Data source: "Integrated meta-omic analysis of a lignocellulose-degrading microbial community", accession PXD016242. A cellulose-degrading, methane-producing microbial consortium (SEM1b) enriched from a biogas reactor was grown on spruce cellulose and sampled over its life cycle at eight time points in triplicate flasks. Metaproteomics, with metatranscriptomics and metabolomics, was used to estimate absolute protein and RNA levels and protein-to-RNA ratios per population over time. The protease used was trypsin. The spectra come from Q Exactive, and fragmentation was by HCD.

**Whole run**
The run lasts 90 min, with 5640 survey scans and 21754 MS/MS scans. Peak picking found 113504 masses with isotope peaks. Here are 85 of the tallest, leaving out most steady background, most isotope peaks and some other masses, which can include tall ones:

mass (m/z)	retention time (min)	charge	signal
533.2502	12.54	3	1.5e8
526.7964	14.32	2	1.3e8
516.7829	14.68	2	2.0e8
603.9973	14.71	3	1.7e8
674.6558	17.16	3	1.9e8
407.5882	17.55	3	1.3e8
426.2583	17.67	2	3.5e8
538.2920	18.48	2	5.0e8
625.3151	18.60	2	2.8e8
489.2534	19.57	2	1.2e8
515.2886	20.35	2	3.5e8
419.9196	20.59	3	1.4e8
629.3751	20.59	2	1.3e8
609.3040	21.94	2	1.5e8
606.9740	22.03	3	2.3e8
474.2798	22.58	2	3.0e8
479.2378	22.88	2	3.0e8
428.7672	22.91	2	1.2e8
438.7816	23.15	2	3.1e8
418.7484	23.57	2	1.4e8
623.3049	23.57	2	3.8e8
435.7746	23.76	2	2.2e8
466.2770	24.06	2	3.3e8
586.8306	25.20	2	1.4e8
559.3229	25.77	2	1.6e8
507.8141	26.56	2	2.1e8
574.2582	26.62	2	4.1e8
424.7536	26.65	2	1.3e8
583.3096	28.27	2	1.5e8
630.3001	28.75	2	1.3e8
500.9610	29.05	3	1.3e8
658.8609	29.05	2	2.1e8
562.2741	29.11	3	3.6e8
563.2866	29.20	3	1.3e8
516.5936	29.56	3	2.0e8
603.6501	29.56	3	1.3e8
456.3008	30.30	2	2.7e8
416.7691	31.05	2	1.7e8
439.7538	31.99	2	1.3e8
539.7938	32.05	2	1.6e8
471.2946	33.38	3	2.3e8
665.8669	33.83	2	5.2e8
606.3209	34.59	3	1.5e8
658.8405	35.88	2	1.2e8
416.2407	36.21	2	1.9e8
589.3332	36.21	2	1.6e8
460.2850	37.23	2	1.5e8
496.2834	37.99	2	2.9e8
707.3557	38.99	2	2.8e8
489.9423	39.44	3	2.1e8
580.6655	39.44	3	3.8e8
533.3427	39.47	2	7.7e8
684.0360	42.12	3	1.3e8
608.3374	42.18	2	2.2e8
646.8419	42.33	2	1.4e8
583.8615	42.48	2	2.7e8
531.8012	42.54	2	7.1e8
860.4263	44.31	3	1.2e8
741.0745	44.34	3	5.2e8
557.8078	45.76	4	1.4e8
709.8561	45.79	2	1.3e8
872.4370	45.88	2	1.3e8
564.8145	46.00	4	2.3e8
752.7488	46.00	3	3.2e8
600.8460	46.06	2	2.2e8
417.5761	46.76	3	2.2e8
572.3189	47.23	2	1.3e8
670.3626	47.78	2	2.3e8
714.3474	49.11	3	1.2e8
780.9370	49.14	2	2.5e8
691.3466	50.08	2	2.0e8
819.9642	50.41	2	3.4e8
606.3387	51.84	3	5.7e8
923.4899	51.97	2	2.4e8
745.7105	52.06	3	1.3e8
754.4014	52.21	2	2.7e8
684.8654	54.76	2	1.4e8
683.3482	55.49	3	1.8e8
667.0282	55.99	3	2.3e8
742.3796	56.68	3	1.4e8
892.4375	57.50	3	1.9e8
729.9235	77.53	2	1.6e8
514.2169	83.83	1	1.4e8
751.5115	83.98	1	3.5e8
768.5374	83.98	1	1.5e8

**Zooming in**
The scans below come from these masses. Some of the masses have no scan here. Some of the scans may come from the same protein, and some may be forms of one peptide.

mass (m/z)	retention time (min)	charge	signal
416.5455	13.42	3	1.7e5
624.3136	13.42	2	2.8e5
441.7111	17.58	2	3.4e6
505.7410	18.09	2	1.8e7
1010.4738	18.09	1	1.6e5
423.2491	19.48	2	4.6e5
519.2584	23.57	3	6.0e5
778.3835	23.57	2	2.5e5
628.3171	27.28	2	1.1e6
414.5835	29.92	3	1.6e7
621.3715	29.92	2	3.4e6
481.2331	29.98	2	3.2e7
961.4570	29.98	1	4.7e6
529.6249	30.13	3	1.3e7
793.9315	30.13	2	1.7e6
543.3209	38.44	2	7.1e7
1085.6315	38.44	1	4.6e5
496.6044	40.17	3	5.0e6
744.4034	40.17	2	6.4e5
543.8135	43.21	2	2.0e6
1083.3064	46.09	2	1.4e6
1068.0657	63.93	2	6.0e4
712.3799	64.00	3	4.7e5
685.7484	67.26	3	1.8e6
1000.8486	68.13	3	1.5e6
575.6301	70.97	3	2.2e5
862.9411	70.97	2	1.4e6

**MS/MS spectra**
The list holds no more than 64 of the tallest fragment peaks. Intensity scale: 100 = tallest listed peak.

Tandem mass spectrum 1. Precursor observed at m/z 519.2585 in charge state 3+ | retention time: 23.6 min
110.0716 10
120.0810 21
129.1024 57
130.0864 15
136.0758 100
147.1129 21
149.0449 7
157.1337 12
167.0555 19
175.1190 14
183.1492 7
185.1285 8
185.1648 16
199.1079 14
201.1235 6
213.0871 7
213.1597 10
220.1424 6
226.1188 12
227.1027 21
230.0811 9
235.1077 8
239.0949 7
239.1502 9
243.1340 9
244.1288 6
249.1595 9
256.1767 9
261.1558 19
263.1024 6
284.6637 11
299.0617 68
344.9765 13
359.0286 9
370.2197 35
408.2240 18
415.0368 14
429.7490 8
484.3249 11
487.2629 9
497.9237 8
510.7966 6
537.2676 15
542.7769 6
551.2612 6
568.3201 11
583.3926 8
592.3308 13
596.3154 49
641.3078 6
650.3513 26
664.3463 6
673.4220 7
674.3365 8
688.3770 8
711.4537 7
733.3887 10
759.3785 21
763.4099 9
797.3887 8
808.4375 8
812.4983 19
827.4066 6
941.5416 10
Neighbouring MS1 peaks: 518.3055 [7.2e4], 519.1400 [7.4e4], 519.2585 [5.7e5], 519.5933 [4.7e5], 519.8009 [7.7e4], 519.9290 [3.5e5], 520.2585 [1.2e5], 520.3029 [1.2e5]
What it could be:
1. VRNPEYM[+15.9949]LEFNK (almost certain)
Fragment annotation:
| m/z | ion |
|---|---|
| 120.0810 | b2-NH3^2 |
| 129.1024 | y1-H2O |
| 130.0864 | y1-NH3 |
| 136.0758 | immonium Y |
| 147.1129 | y1 |
| 239.1502 | b2-NH3 |
| 244.1288 | y2-NH3 |
| 256.1767 | b2 |
| 261.1558 | y2 |
| 370.2197 | b3 |
| 408.2240 | y3 |
| 497.9237 | parent-CH4SO^3 |
| 537.2676 | y4 |
| 568.3201 | a5 |
| 596.3154 | b5 |
| 650.3513 | y5 |
| 733.3887 | y6-CH4SO |
| 759.3785 | b6 |
| 797.3887 | y6 |

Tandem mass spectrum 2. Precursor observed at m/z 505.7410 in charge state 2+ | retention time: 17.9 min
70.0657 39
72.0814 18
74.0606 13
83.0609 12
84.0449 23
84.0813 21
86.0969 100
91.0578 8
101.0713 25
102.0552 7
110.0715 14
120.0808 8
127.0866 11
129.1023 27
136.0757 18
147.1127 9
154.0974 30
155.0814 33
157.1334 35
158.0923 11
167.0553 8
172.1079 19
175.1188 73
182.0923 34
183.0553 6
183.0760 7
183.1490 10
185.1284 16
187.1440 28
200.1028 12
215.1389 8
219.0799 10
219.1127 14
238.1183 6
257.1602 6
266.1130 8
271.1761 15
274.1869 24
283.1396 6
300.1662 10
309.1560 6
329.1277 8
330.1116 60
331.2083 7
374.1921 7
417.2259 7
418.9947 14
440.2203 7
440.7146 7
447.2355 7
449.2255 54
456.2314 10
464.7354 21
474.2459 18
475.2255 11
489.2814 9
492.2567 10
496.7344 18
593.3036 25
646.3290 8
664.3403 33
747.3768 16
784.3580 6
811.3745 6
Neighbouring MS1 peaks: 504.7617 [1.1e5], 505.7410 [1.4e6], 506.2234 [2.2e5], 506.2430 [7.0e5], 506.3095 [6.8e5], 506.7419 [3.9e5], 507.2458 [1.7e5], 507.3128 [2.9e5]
What it could be:
1. QAM[+15.9949]ATW[+31.9898]VR (highly likely)
Fragment annotation:
| m/z | ion |
|---|---|
| 72.0814 | immonium V |
| 74.0606 | immonium T |
| 84.0449 | immonium Q-NH3 |
| 101.0713 | a1 |
| 158.0923 | y1-NH3 |
| 172.1079 | a2 |
| 175.1188 | y1 |
| 182.0923 | b2-H2O |
| 183.0760 | b2-NH3 |
| 200.1028 | b2 |
| 257.1602 | y2-NH3 |
| 274.1869 | y2 |
| 283.1396 | b3-CH4SO |
| 329.1277 | b3-H2O |
| 330.1116 | b3-NH3 |
| 474.2459 | y3-H2O |
| 475.2255 | y3-NH3 |
| 492.2567 | y3 |
| 496.7344 | parent-H2O^2 |
| 593.3036 | y4 |
| 646.3290 | y5-H2O |
| 664.3403 | y5 |
| 747.3768 | y6-CH4SO |
| 811.3745 | y6 |

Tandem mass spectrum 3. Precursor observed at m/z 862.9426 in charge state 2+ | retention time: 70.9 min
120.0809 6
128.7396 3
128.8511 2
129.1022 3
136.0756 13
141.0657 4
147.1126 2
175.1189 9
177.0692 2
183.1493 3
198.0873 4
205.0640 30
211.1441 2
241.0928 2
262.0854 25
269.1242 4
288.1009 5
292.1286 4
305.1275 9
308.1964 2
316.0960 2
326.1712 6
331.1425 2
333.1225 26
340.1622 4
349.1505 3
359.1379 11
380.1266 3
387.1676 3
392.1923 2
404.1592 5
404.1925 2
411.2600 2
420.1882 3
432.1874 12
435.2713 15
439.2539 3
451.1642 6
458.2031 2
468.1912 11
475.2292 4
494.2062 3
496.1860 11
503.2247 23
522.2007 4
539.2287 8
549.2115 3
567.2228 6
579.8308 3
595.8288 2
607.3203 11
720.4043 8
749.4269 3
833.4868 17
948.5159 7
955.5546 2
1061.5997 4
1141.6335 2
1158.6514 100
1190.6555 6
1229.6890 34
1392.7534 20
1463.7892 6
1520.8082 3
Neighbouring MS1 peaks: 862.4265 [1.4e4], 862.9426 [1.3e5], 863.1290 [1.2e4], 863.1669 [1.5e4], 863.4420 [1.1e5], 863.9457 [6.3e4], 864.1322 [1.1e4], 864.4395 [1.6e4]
What it could be:
1. M[+15.9949]GGAYAPLDIIGDFLR (almost certain)
Fragment annotation:
| m/z | ion |
|---|---|
| 120.0809 | immonium F |
| 136.0756 | immonium Y |
| 141.0657 | b2-CH4SO |
| 175.1189 | y1 |
| 177.0692 | a2 |
| 183.1493 | int(PL-CO) |
| 198.0873 | b3-CH4SO |
| 205.0640 | b2 |
| 211.1441 | int(PL) |
| 262.0854 | b3 |
| 269.1242 | b4-CH4SO |
| 292.1286 | int(GAY) |
| 305.1275 | a4 |
| 326.1712 | int(PLD) |
| 333.1225 | b4 |
| 349.1505 | int(GGAY) |
| 432.1874 | b5-CH4SO |
| 435.2713 | y3 |
| 439.2539 | int(PLDI) |
| 468.1912 | a5 |
| 496.1860 | b5 |
| 503.2247 | b6-CH4SO |
| 539.2287 | a6 |
| 549.2115 | b6-H2O |
| 567.2228 | b6 |
| 579.8308 | y10^2 |
| 607.3203 | y5 |
| 720.4043 | y6 |
| 833.4868 | y7 |
| 948.5159 | y8 |
| 1061.5997 | y9 |
| 1141.6335 | y10-NH3 |
| 1158.6514 | y10 |
| 1229.6890 | y11 |
| 1392.7534 | y12 |
| 1463.7892 | y13 |
| 1520.8082 | y14 |

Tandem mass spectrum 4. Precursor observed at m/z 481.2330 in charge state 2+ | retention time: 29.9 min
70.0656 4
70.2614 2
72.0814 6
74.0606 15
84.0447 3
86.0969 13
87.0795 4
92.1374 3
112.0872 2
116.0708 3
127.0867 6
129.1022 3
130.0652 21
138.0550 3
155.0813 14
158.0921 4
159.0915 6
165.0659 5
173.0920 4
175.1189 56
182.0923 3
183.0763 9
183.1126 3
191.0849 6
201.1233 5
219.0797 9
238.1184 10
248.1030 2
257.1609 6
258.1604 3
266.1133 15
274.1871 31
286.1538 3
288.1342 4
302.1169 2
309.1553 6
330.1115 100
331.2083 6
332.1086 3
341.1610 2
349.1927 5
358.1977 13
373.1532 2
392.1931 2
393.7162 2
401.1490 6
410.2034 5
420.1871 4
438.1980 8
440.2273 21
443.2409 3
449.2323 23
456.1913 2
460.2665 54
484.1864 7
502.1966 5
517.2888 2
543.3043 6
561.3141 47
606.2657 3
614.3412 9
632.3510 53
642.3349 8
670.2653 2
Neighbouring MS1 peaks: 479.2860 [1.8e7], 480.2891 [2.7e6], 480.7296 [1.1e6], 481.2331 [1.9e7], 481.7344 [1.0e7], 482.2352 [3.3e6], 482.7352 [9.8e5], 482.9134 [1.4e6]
What it could be:
1. [-17.0265]-QAM[+15.9949]ATWVR (almost certain)
Fragment annotation:
| m/z | ion |
|---|---|
| 72.0814 | immonium V |
| 74.0606 | immonium T |
| 84.0447 | a1 |
| 112.0872 | immonium R-NH3 |
| 155.0813 | a2 |
| 158.0921 | y1-NH3 |
| 159.0915 | immonium W |
| 165.0659 | b2-H2O |
| 173.0920 | int(AT) |
| 175.1189 | y1 |
| 183.0763 | b2 |
| 191.0849 | int(AM[+15.9949]-CO) |
| 219.0797 | int(AM[+15.9949]) |
| 257.1609 | y2-NH3 |
| 258.1604 | int(WV-CO) |
| 266.1133 | b3-CH4SO |
| 274.1871 | y2 |
| 286.1538 | int(WV) |
| 288.1342 | int(TW) |
| 302.1169 | a3 |
| 330.1115 | b3 |
| 373.1532 | a4 |
| 401.1490 | b4 |
| 438.1980 | b5-CH4SO |
| 443.2409 | y3-NH3 |
| 449.2323 | parent-CH4SO^2 |
| 460.2665 | y3 |
| 484.1864 | b5-H2O |
| 502.1966 | b5 |
| 543.3043 | y4-H2O |
| 561.3141 | y4 |
| 614.3412 | y5-H2O |
| 632.3510 | y5 |
| 670.2653 | b6-H2O |

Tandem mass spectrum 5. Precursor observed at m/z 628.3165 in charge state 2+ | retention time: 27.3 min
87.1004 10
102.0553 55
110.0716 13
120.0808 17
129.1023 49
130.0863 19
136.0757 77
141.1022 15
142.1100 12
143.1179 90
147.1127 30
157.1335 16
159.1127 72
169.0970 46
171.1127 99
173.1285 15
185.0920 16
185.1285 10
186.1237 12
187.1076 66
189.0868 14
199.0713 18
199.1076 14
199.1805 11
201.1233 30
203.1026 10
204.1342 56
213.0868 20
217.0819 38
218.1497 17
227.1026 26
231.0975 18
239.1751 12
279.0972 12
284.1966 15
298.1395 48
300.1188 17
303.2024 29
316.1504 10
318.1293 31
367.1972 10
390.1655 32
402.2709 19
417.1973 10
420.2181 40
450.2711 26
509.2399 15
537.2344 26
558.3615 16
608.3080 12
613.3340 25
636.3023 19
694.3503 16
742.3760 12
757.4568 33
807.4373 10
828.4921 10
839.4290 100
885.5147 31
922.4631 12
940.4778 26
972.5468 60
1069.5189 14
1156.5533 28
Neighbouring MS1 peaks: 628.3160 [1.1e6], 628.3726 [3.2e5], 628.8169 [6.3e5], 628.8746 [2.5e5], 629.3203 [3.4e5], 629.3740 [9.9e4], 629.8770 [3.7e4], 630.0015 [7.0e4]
What it could be:
1. VSETPEYFVGK (almost certain)
Fragment annotation:
| m/z | ion |
|---|---|
| 102.0553 | immonium E |
| 120.0808 | immonium F |
| 129.1023 | y1-H2O |
| 130.0863 | y1-NH3 |
| 136.0757 | immonium Y |
| 147.1127 | y1 |
| 159.1127 | a2 |
| 169.0970 | b2-H2O |
| 171.1127 | int(TP-CO) |
| 186.1237 | y2-H2O |
| 187.1076 | b2 |
| 189.0868 | int(SE-CO) |
| 199.0713 | int(SE-H2O) |
| 199.1076 | int(TP) |
| 203.1026 | int(ET-CO) |
| 204.1342 | y2 |
| 213.0868 | int(ET-H2O) |
| 217.0819 | int(SE) |
| 227.1026 | int(PE) |
| 231.0975 | int(ET) |
| 298.1395 | b3-H2O |
| 300.1188 | int(SET-H2O) |
| 303.2024 | y3 |
| 316.1504 | b3 |
| 318.1293 | int(SET) |
| 390.1655 | int(PEY) |
| 417.1973 | b4 |
| 420.2181 | y7^2 |
| 450.2711 | y4 |
| 537.2344 | int(PEYF) |
| 613.3340 | y5 |
| 636.3023 | int(PEYFV) |
| 742.3760 | y6 |
| 839.4290 | y7 |
| 922.4631 | y8-H2O |
| 940.4778 | y8 |
| 1069.5189 | y9 |
| 1156.5533 | y10 |

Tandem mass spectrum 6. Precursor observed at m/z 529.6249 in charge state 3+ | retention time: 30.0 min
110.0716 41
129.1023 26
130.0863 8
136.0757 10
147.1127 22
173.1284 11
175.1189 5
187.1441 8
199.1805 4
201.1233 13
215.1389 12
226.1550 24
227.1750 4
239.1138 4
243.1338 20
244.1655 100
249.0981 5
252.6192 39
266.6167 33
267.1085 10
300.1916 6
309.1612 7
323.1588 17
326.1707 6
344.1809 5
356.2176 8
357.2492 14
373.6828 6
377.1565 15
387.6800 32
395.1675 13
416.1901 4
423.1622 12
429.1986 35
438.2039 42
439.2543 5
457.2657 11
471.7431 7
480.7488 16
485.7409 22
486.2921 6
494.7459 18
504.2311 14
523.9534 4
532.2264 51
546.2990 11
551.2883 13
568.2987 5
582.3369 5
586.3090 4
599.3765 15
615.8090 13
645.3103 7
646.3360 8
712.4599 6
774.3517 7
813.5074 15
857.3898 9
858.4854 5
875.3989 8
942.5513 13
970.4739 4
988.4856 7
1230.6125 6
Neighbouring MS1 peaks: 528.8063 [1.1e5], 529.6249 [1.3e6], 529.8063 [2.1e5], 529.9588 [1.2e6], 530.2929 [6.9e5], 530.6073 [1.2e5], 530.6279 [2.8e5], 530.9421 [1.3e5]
What it could be:
1. HEQHLETILELPK (almost certain)
Fragment annotation:
| m/z | ion |
|---|---|
| 110.0716 | immonium H |
| 129.1023 | y1-H2O |
| 130.0863 | y1-NH3 |
| 147.1127 | y1 |
| 187.1441 | int(TI-CO) |
| 199.1805 | int(IL-CO) |
| 215.1389 | int(TI) |
| 226.1550 | y2-H2O |
| 227.1750 | int(IL) |
| 239.1138 | a2 |
| 243.1338 | int(LE) |
| 244.1655 | y2 |
| 249.0981 | b2-H2O |
| 266.6167 | b4^2 |
| 267.1085 | b2 |
| 300.1916 | y5^2 |
| 323.1588 | b5^2 |
| 326.1707 | int(LET-H2O) |
| 344.1809 | int(LET) |
| 356.2176 | int(ILE) |
| 357.2492 | y3 |
| 377.1565 | b3-H2O |
| 387.6800 | b6^2 |
| 395.1675 | b3 |
| 429.1986 | b7-H2O^2 |
| 438.2039 | b7^2 |
| 457.2657 | int(LETI) |
| 485.7409 | b8-H2O^2 |
| 486.2921 | y4 |
| 494.7459 | b8^2 |
| 504.2311 | a4 |
| 532.2264 | b4 |
| 551.2883 | b9^2 |
| 599.3765 | y5 |
| 615.8090 | b10^2 |
| 645.3103 | b5 |
| 712.4599 | y6 |
| 774.3517 | b6 |
| 813.5074 | y7 |
| 857.3898 | b7-H2O |
| 875.3989 | b7 |
| 942.5513 | y8 |
| 970.4739 | b8-H2O |
| 988.4856 | b8 |
| 1230.6125 | b10 |

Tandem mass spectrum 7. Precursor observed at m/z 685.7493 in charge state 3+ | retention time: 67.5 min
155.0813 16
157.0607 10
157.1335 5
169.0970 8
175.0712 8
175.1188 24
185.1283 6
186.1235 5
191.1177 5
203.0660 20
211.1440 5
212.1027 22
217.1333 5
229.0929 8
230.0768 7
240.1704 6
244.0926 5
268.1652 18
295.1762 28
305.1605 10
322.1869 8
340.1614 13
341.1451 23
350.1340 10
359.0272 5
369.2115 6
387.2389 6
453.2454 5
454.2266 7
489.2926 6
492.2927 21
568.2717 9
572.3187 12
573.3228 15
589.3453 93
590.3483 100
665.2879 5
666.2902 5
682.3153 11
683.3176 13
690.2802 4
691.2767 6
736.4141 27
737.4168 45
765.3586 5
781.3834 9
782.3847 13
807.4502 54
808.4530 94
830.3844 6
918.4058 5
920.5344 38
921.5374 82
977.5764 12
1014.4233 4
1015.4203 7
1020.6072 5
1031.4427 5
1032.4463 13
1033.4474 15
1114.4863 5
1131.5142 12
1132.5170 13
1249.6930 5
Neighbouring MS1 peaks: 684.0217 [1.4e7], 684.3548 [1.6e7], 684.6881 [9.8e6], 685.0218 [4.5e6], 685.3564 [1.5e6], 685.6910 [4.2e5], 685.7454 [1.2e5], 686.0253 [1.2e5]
What it could be: no reliable match

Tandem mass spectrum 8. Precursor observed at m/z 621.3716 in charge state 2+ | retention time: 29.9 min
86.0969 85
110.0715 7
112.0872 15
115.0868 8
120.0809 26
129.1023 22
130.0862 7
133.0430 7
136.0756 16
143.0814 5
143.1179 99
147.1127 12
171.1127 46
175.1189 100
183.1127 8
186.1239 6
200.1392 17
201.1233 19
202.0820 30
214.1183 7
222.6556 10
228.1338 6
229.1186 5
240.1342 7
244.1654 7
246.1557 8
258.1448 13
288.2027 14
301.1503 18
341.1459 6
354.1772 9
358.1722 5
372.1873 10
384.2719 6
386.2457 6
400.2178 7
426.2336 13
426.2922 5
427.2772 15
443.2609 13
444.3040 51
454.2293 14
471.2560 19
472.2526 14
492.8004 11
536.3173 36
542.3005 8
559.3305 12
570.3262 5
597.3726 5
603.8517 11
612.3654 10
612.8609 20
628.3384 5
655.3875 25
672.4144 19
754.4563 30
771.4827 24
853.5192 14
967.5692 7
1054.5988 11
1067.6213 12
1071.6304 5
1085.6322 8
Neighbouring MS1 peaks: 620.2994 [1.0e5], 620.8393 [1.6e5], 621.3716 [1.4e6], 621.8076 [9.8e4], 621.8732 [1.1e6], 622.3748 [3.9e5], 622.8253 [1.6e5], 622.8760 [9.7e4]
What it could be:
1. GISNVVLDIRR (almost certain)
Fragment annotation:
| m/z | ion |
|---|---|
| 86.0969 | immonium L/I |
| 112.0872 | immonium R-NH3 |
| 143.1179 | a2 |
| 171.1127 | b2 |
| 175.1189 | y1 |
| 183.1127 | int(IS-H2O) |
| 186.1239 | int(NV-CO) |
| 201.1233 | int(IS) |
| 202.0820 | int(SN) |
| 214.1183 | int(NV) |
| 229.1186 | int(LD) |
| 240.1342 | b3-H2O |
| 258.1448 | b3 |
| 301.1503 | int(SNV) |
| 354.1772 | b4-H2O |
| 372.1873 | b4 |
| 386.2457 | y6^2 |
| 400.2178 | int(SNVV) |
| 426.2922 | y3-H2O |
| 427.2772 | y3-NH3 |
| 443.2609 | a5 |
| 444.3040 | y3 |
| 454.2293 | b5-NH3 |
| 471.2560 | b5 |
| 492.8004 | y8^2 |
| 536.3173 | y9^2 |
| 542.3005 | y4-NH3 |
| 559.3305 | y4 |
| 570.3262 | b6 |
| 612.3654 | parent-H2O^2 |
| 612.8609 | parent-NH3^2 |
| 655.3875 | y5-NH3 |
| 672.4144 | y5 |
| 754.4563 | y6-NH3 |
| 771.4827 | y6 |
| 853.5192 | y7-NH3 |
| 967.5692 | y8-NH3 |
| 1054.5988 | y9-NH3 |
| 1067.6213 | b10 |
| 1071.6304 | y9 |

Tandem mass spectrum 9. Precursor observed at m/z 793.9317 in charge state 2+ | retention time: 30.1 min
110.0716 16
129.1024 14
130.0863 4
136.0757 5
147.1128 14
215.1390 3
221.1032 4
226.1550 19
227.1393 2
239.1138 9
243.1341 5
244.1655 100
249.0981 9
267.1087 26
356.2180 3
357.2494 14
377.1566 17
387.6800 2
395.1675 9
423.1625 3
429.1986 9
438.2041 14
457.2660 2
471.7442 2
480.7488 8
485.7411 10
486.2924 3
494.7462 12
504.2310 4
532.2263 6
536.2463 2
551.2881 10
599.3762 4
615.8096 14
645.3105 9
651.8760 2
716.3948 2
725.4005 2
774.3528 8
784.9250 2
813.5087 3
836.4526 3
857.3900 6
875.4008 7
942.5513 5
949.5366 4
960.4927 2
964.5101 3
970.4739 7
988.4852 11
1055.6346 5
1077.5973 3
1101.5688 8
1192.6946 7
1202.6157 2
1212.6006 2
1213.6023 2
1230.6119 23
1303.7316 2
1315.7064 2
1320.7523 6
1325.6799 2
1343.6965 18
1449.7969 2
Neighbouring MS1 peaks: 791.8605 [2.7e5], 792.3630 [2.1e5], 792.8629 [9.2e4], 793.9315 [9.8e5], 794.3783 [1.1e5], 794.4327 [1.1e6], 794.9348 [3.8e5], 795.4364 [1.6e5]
Same neutral mass as scan 6, in a different charge state and at about the same time. The peaks in common include scan 6's b10^2, y1, y2, y3, y4, y5, y7 and y8.
What it could be:
1. HEQHLETILELPK (almost certain)
Fragment annotation:
| m/z | ion |
|---|---|
| 110.0716 | immonium H |
| 129.1024 | y1-H2O |
| 130.0863 | y1-NH3 |
| 147.1128 | y1 |
| 215.1390 | int(TI) |
| 226.1550 | y2-H2O |
| 227.1393 | y2-NH3 |
| 239.1138 | a2 |
| 243.1341 | int(LE) |
| 244.1655 | y2 |
| 249.0981 | b2-H2O |
| 267.1087 | b2 |
| 356.2180 | int(ILE) |
| 357.2494 | y3 |
| 377.1566 | b3-H2O |
| 387.6800 | b6^2 |
| 395.1675 | b3 |
| 429.1986 | b7-H2O^2 |
| 438.2041 | b7^2 |
| 457.2660 | int(LETI) |
| 485.7411 | b8-H2O^2 |
| 486.2924 | y4 |
| 494.7462 | b8^2 |
| 504.2310 | a4 |
| 532.2263 | b4 |
| 551.2881 | b9^2 |
| 599.3762 | y5 |
| 615.8096 | b10^2 |
| 645.3105 | b5 |
| 651.8760 | y11-H2O^2 |
| 716.3948 | y12-H2O^2 |
| 725.4005 | y12^2 |
| 774.3528 | b6 |
| 784.9250 | parent-H2O^2 |
| 813.5087 | y7 |
| 857.3900 | b7-H2O |
| 875.4008 | b7 |
| 942.5513 | y8 |
| 960.4927 | a8 |
| 970.4739 | b8-H2O |
| 988.4852 | b8 |
| 1055.6346 | y9 |
| 1101.5688 | b9 |
| 1192.6946 | y10 |
| 1202.6157 | a10 |
| 1212.6006 | b10-H2O |
| 1213.6023 | b10-H2O M+1 |
| 1230.6119 | b10 |
| 1303.7316 | y11-NH3 |
| 1315.7064 | a11 |
| 1320.7523 | y11 |
| 1325.6799 | b11-H2O |
| 1343.6965 | b11 |
| 1449.7969 | y12 |

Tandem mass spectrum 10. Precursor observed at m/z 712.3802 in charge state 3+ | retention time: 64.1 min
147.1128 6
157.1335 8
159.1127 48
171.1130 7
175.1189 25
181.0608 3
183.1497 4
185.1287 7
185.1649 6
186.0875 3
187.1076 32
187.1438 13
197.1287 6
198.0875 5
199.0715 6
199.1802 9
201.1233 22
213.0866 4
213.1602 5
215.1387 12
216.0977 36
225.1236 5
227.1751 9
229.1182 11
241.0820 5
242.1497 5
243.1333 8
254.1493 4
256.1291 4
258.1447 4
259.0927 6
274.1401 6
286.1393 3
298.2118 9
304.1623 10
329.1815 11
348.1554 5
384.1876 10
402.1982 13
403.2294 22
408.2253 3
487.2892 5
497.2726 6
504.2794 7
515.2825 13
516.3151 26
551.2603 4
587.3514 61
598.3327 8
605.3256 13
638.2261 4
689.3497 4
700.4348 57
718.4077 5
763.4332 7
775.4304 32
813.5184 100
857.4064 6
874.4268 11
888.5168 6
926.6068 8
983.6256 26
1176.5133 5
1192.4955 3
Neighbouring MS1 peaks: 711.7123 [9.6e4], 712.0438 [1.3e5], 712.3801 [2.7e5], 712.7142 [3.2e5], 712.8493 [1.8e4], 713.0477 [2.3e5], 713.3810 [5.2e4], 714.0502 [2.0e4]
What it could be:
1. SVSQIFDNNM[+15.9949]GILLAIVER (almost certain)
Fragment annotation:
| m/z | ion |
|---|---|
| 157.1335 | int(LA-CO) |
| 159.1127 | a2 |
| 171.1130 | int(GI) |
| 175.1189 | y1 |
| 185.1287 | int(LA) |
| 185.1649 | int(IV-CO) |
| 187.1076 | b2 |
| 198.0875 | int(SQ-H2O) |
| 199.1802 | int(IL-CO) |
| 201.1233 | int(VE-CO) |
| 213.1602 | int(IV) |
| 216.0977 | int(SQ) |
| 227.1751 | int(IL) |
| 229.1182 | int(VE) |
| 242.1497 | int(QI) |
| 256.1291 | b3-H2O |
| 274.1401 | b3 |
| 298.2118 | int(LLA) |
| 304.1623 | y2 |
| 329.1815 | int(SQI) |
| 384.1876 | b4-H2O |
| 402.1982 | b4 |
| 403.2294 | y3 |
| 487.2892 | a5 |
| 497.2726 | b5-H2O |
| 515.2825 | b5 |
| 516.3151 | y4 |
| 587.3514 | y5 |
| 700.4348 | y6 |
| 813.5184 | y7 |
| 926.6068 | y8 |
| 983.6256 | y9 |
| 1192.4955 | b11-NH3 |

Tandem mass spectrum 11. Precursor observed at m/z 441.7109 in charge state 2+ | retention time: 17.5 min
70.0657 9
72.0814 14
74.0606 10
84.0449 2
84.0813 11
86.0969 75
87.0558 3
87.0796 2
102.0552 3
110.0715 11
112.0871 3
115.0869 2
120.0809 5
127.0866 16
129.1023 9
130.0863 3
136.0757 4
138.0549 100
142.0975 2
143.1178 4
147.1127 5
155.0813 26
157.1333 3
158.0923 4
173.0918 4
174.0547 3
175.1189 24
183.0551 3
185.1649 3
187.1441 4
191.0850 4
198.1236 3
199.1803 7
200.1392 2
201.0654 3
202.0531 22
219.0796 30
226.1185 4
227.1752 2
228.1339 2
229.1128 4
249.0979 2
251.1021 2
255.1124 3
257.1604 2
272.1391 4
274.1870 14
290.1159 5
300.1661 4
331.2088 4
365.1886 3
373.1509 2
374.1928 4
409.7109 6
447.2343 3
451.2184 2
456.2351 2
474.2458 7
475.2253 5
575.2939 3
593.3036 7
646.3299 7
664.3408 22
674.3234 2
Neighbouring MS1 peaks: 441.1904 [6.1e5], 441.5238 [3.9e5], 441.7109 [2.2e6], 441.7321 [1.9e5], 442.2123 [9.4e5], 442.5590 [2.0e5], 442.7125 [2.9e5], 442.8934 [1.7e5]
Against scan 2, this peptide measures about 128.06 Da lighter. The peaks in common include that scan's y1, y2, y4 and y5.
What it could be:
1. AM[+15.9949]ATW[+31.9898]VR (highly likely)
Fragment annotation:
| m/z | ion |
|---|---|
| 72.0814 | immonium V |
| 74.0606 | immonium T |
| 112.0871 | immonium R-NH3 |
| 155.0813 | b2-CH4SO |
| 158.0923 | y1-NH3 |
| 175.1189 | y1 |
| 191.0850 | a2 |
| 219.0796 | b2 |
| 226.1185 | b3-CH4SO |
| 257.1604 | y2-NH3 |
| 274.1870 | y2 |
| 290.1159 | b3 |
| 373.1509 | b4-H2O |
| 409.7109 | parent-CH4SO^2 |
| 474.2458 | y3-H2O |
| 475.2253 | y3-NH3 |
| 575.2939 | y4-H2O |
| 593.3036 | y4 |
| 646.3299 | y5-H2O |
| 664.3408 | y5 |

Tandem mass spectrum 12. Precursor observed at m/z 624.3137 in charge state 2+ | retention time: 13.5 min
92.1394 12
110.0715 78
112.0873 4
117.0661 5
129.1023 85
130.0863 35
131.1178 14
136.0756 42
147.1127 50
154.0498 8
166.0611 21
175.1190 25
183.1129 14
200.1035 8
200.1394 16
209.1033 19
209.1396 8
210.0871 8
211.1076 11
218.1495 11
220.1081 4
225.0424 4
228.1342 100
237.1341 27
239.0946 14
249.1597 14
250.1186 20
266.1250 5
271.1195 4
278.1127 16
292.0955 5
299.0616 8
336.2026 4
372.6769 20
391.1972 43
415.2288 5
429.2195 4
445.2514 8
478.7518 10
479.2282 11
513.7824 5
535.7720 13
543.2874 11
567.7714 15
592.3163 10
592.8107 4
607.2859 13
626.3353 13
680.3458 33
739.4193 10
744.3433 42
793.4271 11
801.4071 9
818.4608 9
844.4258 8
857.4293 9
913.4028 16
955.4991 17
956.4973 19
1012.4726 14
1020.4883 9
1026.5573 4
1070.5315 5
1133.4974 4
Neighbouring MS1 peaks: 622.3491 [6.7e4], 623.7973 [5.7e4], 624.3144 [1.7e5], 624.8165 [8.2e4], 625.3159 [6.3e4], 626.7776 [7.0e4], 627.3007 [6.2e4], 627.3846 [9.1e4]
What it could be:
1. INYIHQNM[+15.9949]AK (almost certain)
Fragment annotation:
| m/z | ion |
|---|---|
| 110.0715 | immonium H |
| 129.1023 | y1-H2O |
| 130.0863 | y1-NH3 |
| 136.0756 | immonium Y |
| 147.1127 | y1 |
| 200.1394 | a2 |
| 211.1076 | b2-NH3 |
| 218.1495 | y2 |
| 228.1342 | b2 |
| 250.1186 | int(NY-CO) |
| 266.1250 | int(HQ) |
| 278.1127 | int(NY) |
| 372.6769 | y6^2 |
| 391.1972 | b3 |
| 415.2288 | y4-CH4SO |
| 429.2195 | y7^2 |
| 479.2282 | y4 |
| 535.7720 | y9-CH4SO^2 |
| 543.2874 | y5-CH4SO |
| 567.7714 | y9^2 |
| 592.3163 | parent-CH4SO^2 |
| 607.2859 | y5 |
| 680.3458 | y6-CH4SO |
| 744.3433 | y6 |
| 793.4271 | y7-CH4SO |
| 857.4293 | y7 |
| 956.4973 | y8-CH4SO |
| 1012.4726 | b8-H2O |
| 1020.4883 | y8 |
| 1070.5315 | y9-CH4SO |

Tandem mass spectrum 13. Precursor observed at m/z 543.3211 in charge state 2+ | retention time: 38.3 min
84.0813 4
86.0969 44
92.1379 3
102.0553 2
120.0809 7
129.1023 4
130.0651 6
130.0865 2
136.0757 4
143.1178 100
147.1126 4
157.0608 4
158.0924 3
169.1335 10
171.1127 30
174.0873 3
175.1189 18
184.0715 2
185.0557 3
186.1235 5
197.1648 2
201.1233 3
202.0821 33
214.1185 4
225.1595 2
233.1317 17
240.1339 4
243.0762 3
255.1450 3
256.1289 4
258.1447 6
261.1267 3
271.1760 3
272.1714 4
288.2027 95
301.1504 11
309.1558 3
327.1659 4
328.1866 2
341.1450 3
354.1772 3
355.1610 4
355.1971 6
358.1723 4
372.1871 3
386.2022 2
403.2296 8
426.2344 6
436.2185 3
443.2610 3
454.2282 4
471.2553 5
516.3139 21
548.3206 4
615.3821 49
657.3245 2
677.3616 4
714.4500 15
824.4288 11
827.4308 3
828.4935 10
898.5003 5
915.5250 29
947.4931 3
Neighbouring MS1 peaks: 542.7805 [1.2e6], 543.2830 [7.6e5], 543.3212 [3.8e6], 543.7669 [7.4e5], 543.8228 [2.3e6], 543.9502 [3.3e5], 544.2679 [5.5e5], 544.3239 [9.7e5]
Compared with scan 8, this peptide measures about 156.10 Da lighter. The peaks in common include that scan's b2, b3, b4, b5 and y1. Moved by the same mass: that scan's y3 to 288.2027 (y2 here), y4 to 403.2296 (y3 here), y5 to 516.3139 (y4 here), y6 to 615.3821 (y5 here), y9 to 915.5250 (y8 here).
What it could be:
1. GISNVVLDIR (almost certain)
Fragment annotation:
| m/z | ion |
|---|---|
| 86.0969 | immonium L/I |
| 143.1178 | a2 |
| 158.0924 | y1-NH3 |
| 171.1127 | b2 |
| 174.0873 | int(SN-CO) |
| 175.1189 | y1 |
| 184.0715 | int(SN-H2O) |
| 186.1235 | int(NV-CO) |
| 201.1233 | int(IS) |
| 202.0821 | int(SN) |
| 214.1185 | int(NV) |
| 240.1339 | b3-H2O |
| 258.1447 | b3 |
| 271.1760 | y2-NH3 |
| 288.2027 | y2 |
| 301.1504 | int(SNV) |
| 328.1866 | int(VLD) |
| 354.1772 | b4-H2O |
| 355.1610 | b4-NH3 |
| 372.1871 | b4 |
| 386.2022 | y3-NH3 |
| 403.2296 | y3 |
| 443.2610 | a5 |
| 454.2282 | b5-NH3 |
| 471.2553 | b5 |
| 516.3139 | y4 |
| 615.3821 | y5 |
| 714.4500 | y6 |
| 828.4935 | y7 |
| 898.5003 | y8-NH3 |
| 915.5250 | y8 |

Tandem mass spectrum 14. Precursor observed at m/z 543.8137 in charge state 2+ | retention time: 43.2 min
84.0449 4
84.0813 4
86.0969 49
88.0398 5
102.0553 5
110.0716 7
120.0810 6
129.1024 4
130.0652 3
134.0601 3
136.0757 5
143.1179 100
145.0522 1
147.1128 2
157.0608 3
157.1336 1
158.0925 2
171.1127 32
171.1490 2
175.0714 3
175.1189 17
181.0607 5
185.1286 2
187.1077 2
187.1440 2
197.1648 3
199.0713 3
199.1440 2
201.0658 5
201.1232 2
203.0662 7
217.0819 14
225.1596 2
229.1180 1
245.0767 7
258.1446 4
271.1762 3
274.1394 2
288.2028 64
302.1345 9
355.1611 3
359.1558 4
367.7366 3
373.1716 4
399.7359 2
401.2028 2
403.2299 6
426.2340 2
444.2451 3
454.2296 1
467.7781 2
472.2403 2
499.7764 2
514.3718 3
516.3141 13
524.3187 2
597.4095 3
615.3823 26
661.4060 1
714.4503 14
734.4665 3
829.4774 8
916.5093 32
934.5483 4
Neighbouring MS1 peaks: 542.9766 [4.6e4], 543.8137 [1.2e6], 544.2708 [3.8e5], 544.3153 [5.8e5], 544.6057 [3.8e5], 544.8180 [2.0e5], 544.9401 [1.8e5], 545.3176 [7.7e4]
Relative to scan 13, this peptide measures about 0.99 Da heavier. Recurring here: that scan's b2, b3, y1, y2, y3, y4, y5 and y6. Shifted by that mass: scan 13's b4 to 373.1716, b5 to 472.2403, y7 to 829.4774, y8 to 916.5093.
What it could be:
1. GISN[+0.9840]VVLDIR (almost certain)
Fragment annotation:
| m/z | ion |
|---|---|
| 86.0969 | immonium L/I |
| 88.0398 | immonium D |
| 143.1179 | a2 |
| 158.0925 | y1-NH3 |
| 171.1127 | b2 |
| 171.1490 | int(VV-CO) |
| 175.0714 | int(SN[+0.9840]-CO) |
| 175.1189 | y1 |
| 199.1440 | int(VV) |
| 201.1232 | int(IS) |
| 203.0662 | int(SN[+0.9840]) |
| 229.1180 | int(LD) |
| 258.1446 | b3 |
| 271.1762 | y2-NH3 |
| 288.2028 | y2 |
| 302.1345 | int(SN[+0.9840]V) |
| 355.1611 | b4-H2O |
| 373.1716 | b4 |
| 401.2028 | int(SN[+0.9840]VV) |
| 403.2299 | y3 |
| 444.2451 | a5 |
| 454.2296 | b5-H2O |
| 472.2403 | b5 |
| 516.3141 | y4 |
| 615.3823 | y5 |
| 714.4503 | y6 |
| 829.4774 | y7 |
| 916.5093 | y8 |

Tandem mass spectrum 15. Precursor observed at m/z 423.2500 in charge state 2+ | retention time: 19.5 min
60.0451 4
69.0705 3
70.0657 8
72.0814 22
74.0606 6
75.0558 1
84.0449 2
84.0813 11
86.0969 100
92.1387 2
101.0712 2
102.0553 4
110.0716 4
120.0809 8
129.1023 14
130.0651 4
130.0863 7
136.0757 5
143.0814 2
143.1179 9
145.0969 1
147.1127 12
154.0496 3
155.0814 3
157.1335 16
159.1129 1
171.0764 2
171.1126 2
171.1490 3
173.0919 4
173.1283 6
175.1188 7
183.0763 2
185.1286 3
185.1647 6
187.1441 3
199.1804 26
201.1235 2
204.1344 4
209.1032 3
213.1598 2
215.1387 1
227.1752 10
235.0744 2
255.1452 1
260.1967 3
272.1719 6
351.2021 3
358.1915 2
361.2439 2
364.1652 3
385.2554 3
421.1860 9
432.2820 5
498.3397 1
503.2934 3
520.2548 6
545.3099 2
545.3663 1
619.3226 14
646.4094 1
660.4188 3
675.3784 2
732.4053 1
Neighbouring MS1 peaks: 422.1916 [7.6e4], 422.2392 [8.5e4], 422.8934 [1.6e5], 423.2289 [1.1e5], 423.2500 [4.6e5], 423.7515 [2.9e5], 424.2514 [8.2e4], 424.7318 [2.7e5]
What it could be:
1. IIVVGC[+57.0215]GK (almost certain)
Fragment annotation:
| m/z | ion |
|---|---|
| 72.0814 | immonium V |
| 84.0813 | immonium K-NH3 |
| 86.0969 | immonium L/I |
| 129.1023 | y1-H2O |
| 130.0863 | y1-NH3 |
| 147.1127 | y1 |
| 185.1647 | int(IV-CO) |
| 199.1804 | a2 |
| 204.1344 | y2 |
| 213.1598 | int(IV) |
| 227.1752 | b2 |
| 358.1915 | y7-NH3^2 |
| 364.1652 | y3 |
| 421.1860 | y4 |
| 520.2548 | y5 |
| 619.3226 | y6 |
| 732.4053 | y7 |

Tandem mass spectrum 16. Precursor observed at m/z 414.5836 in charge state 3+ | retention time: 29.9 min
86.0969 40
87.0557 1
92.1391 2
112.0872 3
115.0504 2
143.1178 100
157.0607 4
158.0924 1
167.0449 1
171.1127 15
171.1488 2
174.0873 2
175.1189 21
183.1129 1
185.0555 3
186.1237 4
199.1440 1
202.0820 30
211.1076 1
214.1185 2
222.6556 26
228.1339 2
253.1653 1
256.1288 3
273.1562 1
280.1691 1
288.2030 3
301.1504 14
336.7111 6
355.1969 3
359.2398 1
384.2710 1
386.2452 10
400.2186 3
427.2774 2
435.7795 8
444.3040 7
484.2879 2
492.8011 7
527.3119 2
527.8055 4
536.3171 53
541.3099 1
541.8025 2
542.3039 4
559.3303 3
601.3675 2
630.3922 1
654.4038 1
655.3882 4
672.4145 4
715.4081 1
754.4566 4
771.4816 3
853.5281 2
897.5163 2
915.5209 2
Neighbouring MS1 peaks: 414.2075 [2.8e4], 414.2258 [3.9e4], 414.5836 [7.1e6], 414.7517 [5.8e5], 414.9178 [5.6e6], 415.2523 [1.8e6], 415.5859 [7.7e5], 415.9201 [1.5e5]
Same neutral mass as scan 8, in a different charge state and at about the same time. Shared peaks include scan 8's y1, y3, y4, y5, y6, y6^2, y8^2 and y9^2.
What it could be:
1. GISNVVLDIRR (almost certain)
Fragment annotation:
| m/z | ion |
|---|---|
| 86.0969 | immonium L/I |
| 87.0557 | immonium N |
| 112.0872 | immonium R-NH3 |
| 143.1178 | a2 |
| 158.0924 | y1-NH3 |
| 171.1127 | b2 |
| 171.1488 | int(VV-CO) |
| 174.0873 | int(SN-CO) |
| 175.1189 | y1 |
| 186.1237 | int(NV-CO) |
| 199.1440 | int(VV) |
| 202.0820 | int(SN) |
| 214.1185 | int(NV) |
| 222.6556 | y3^2 |
| 280.1691 | y4^2 |
| 301.1504 | int(SNV) |
| 336.7111 | y5^2 |
| 386.2452 | y6^2 |
| 400.2186 | int(SNVV) |
| 427.2774 | y3-NH3 |
| 435.7795 | y7^2 |
| 444.3040 | y3 |
| 484.2879 | y8-NH3^2 |
| 492.8011 | y8^2 |
| 527.3119 | y9-H2O^2 |
| 527.8055 | y9-NH3^2 |
| 536.3171 | y9^2 |
| 542.3039 | y4-NH3 |
| 559.3303 | y4 |
| 654.4038 | y5-H2O |
| 655.3882 | y5-NH3 |
| 672.4145 | y5 |
| 754.4566 | y6-NH3 |
| 771.4816 | y6 |
| 853.5281 | y7-NH3 |

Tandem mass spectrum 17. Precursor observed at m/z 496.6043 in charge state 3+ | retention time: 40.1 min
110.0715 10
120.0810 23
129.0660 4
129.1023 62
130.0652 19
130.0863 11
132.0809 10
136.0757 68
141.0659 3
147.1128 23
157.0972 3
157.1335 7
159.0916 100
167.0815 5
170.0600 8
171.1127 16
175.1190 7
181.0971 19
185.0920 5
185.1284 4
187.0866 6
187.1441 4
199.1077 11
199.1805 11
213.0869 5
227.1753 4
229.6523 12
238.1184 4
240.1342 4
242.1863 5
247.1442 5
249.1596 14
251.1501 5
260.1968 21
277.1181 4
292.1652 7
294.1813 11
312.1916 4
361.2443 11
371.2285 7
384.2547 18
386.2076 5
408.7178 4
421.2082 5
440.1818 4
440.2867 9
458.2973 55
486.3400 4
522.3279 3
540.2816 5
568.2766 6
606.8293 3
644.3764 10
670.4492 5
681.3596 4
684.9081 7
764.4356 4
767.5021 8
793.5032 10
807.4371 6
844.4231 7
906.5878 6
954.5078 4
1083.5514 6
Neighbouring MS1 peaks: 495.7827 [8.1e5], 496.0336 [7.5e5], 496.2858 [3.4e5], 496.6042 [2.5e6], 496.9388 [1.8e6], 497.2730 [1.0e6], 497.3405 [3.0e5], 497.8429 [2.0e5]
What it could be:
1. LYKEFYWPTLK (almost certain)
Fragment annotation:
| m/z | ion |
|---|---|
| 120.0810 | immonium F |
| 129.1023 | y1-H2O |
| 130.0863 | y1-NH3 |
| 136.0757 | immonium Y |
| 147.1128 | y1 |
| 159.0916 | immonium W |
| 171.1127 | int(PT-CO) |
| 181.0971 | int(PT-H2O) |
| 199.1077 | int(PT) |
| 229.6523 | y4^2 |
| 242.1863 | y2-H2O |
| 249.1596 | a2 |
| 260.1968 | y2 |
| 277.1181 | int(EF) |
| 292.1652 | int(YK) |
| 294.1813 | int(PTL-H2O) |
| 312.1916 | int(PTL) |
| 361.2443 | y3 |
| 421.2082 | int(YKE) |
| 440.1818 | int(EFY) |
| 440.2867 | y4-H2O |
| 458.2973 | y4 |
| 568.2766 | int(YKEF) |
| 644.3764 | y5 |
| 681.3596 | b5 |
| 807.4371 | y6 |
| 844.4231 | b6 |
| 954.5078 | y7 |
| 1083.5514 | y8 |

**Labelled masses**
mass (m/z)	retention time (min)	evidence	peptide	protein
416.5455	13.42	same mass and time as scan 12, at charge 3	INYIHQNM[+15.9949]AK	Trk system potassium uptake protein TrkA (A3DK99)
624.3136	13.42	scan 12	INYIHQNM[+15.9949]AK	Trk system potassium uptake protein TrkA (A3DK99)
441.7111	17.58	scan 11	AM[+15.9949]ATW[+31.9898]VR	Uroporphyrinogen decarboxylase (URO-D) domain-containing protein (U4QKJ7)
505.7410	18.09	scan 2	QAM[+15.9949]ATW[+31.9898]VR	Uroporphyrinogen decarboxylase (URO-D) domain-containing protein (U4QKJ7)
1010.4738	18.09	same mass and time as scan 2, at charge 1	QAM[+15.9949]ATW[+31.9898]VR	Uroporphyrinogen decarboxylase (URO-D) domain-containing protein (U4QKJ7)
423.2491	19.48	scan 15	IIVVGC[+57.0215]GK	Trk system potassium uptake protein TrkA (A3DK99)
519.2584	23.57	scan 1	VRNPEYM[+15.9949]LEFNK	Trk system potassium uptake protein TrkA (A3DK99)
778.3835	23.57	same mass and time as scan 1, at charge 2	VRNPEYM[+15.9949]LEFNK	Trk system potassium uptake protein TrkA (A3DK99)
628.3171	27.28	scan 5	VSETPEYFVGK	Trk system potassium uptake protein TrkA (A3DK99)
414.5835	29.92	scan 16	GISNVVLDIRR	Uroporphyrinogen decarboxylase (URO-D) domain-containing protein (U4QKJ7)
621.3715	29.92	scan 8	GISNVVLDIRR	Uroporphyrinogen decarboxylase (URO-D) domain-containing protein (U4QKJ7)
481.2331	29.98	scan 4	[-17.0265]-QAM[+15.9949]ATWVR	Uroporphyrinogen decarboxylase (URO-D) domain-containing protein (U4QKJ7)
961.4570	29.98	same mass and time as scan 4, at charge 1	[-17.0265]-QAM[+15.9949]ATWVR	Uroporphyrinogen decarboxylase (URO-D) domain-containing protein (U4QKJ7)
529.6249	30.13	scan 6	HEQHLETILELPK	Uroporphyrinogen decarboxylase (URO-D) domain-containing protein (U4QKJ7)
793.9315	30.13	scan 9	HEQHLETILELPK	Uroporphyrinogen decarboxylase (URO-D) domain-containing protein (U4QKJ7)
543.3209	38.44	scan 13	GISNVVLDIR	Uroporphyrinogen decarboxylase (URO-D) domain-containing protein (U4QKJ7)
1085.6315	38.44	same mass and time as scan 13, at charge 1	GISNVVLDIR	Uroporphyrinogen decarboxylase (URO-D) domain-containing protein (U4QKJ7)
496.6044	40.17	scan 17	LYKEFYWPTLK	Uroporphyrinogen decarboxylase (URO-D) domain-containing protein (U4QKJ7)
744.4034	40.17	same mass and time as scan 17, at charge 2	LYKEFYWPTLK	Uroporphyrinogen decarboxylase (URO-D) domain-containing protein (U4QKJ7)
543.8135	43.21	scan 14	GISN[+0.9840]VVLDIR	Uroporphyrinogen decarboxylase (URO-D) domain-containing protein (U4QKJ7)
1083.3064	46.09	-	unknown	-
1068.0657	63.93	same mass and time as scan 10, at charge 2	SVSQIFDNNM[+15.9949]GILLAIVER	Trk system potassium uptake protein TrkA (A3DK99)
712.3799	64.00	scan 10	SVSQIFDNNM[+15.9949]GILLAIVER	Trk system potassium uptake protein TrkA (A3DK99)
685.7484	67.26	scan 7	unknown	-
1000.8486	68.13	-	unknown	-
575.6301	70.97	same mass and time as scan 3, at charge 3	M[+15.9949]GGAYAPLDIIGDFLR	Uroporphyrinogen decarboxylase (URO-D) domain-containing protein (U4QKJ7)
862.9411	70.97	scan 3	M[+15.9949]GGAYAPLDIIGDFLR	Uroporphyrinogen decarboxylase (URO-D) domain-containing protein (U4QKJ7)

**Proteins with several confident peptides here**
- Scans 1, 5, 10, 12 and 15: 5 peptides of Trk system potassium uptake protein TrkA (Cthe_3183, A3DK99, Acetivibrio thermocellus). These scans cover residues 3-10, 99-110, 158-187 and 336-345 of its 465 residues.
- Scans 2, 3, 4, 6, 8, 9, 11, 13, 14, 16 and 17: 7 peptides of Uroporphyrinogen decarboxylase (URO-D) domain-containing protein (TEPIRE1_0326, U4QKJ7, Tepidanaerobacter acetatoxydans). These scans cover residues 172-179, 208-234, 279-289 and 310-322 of its 410 residues.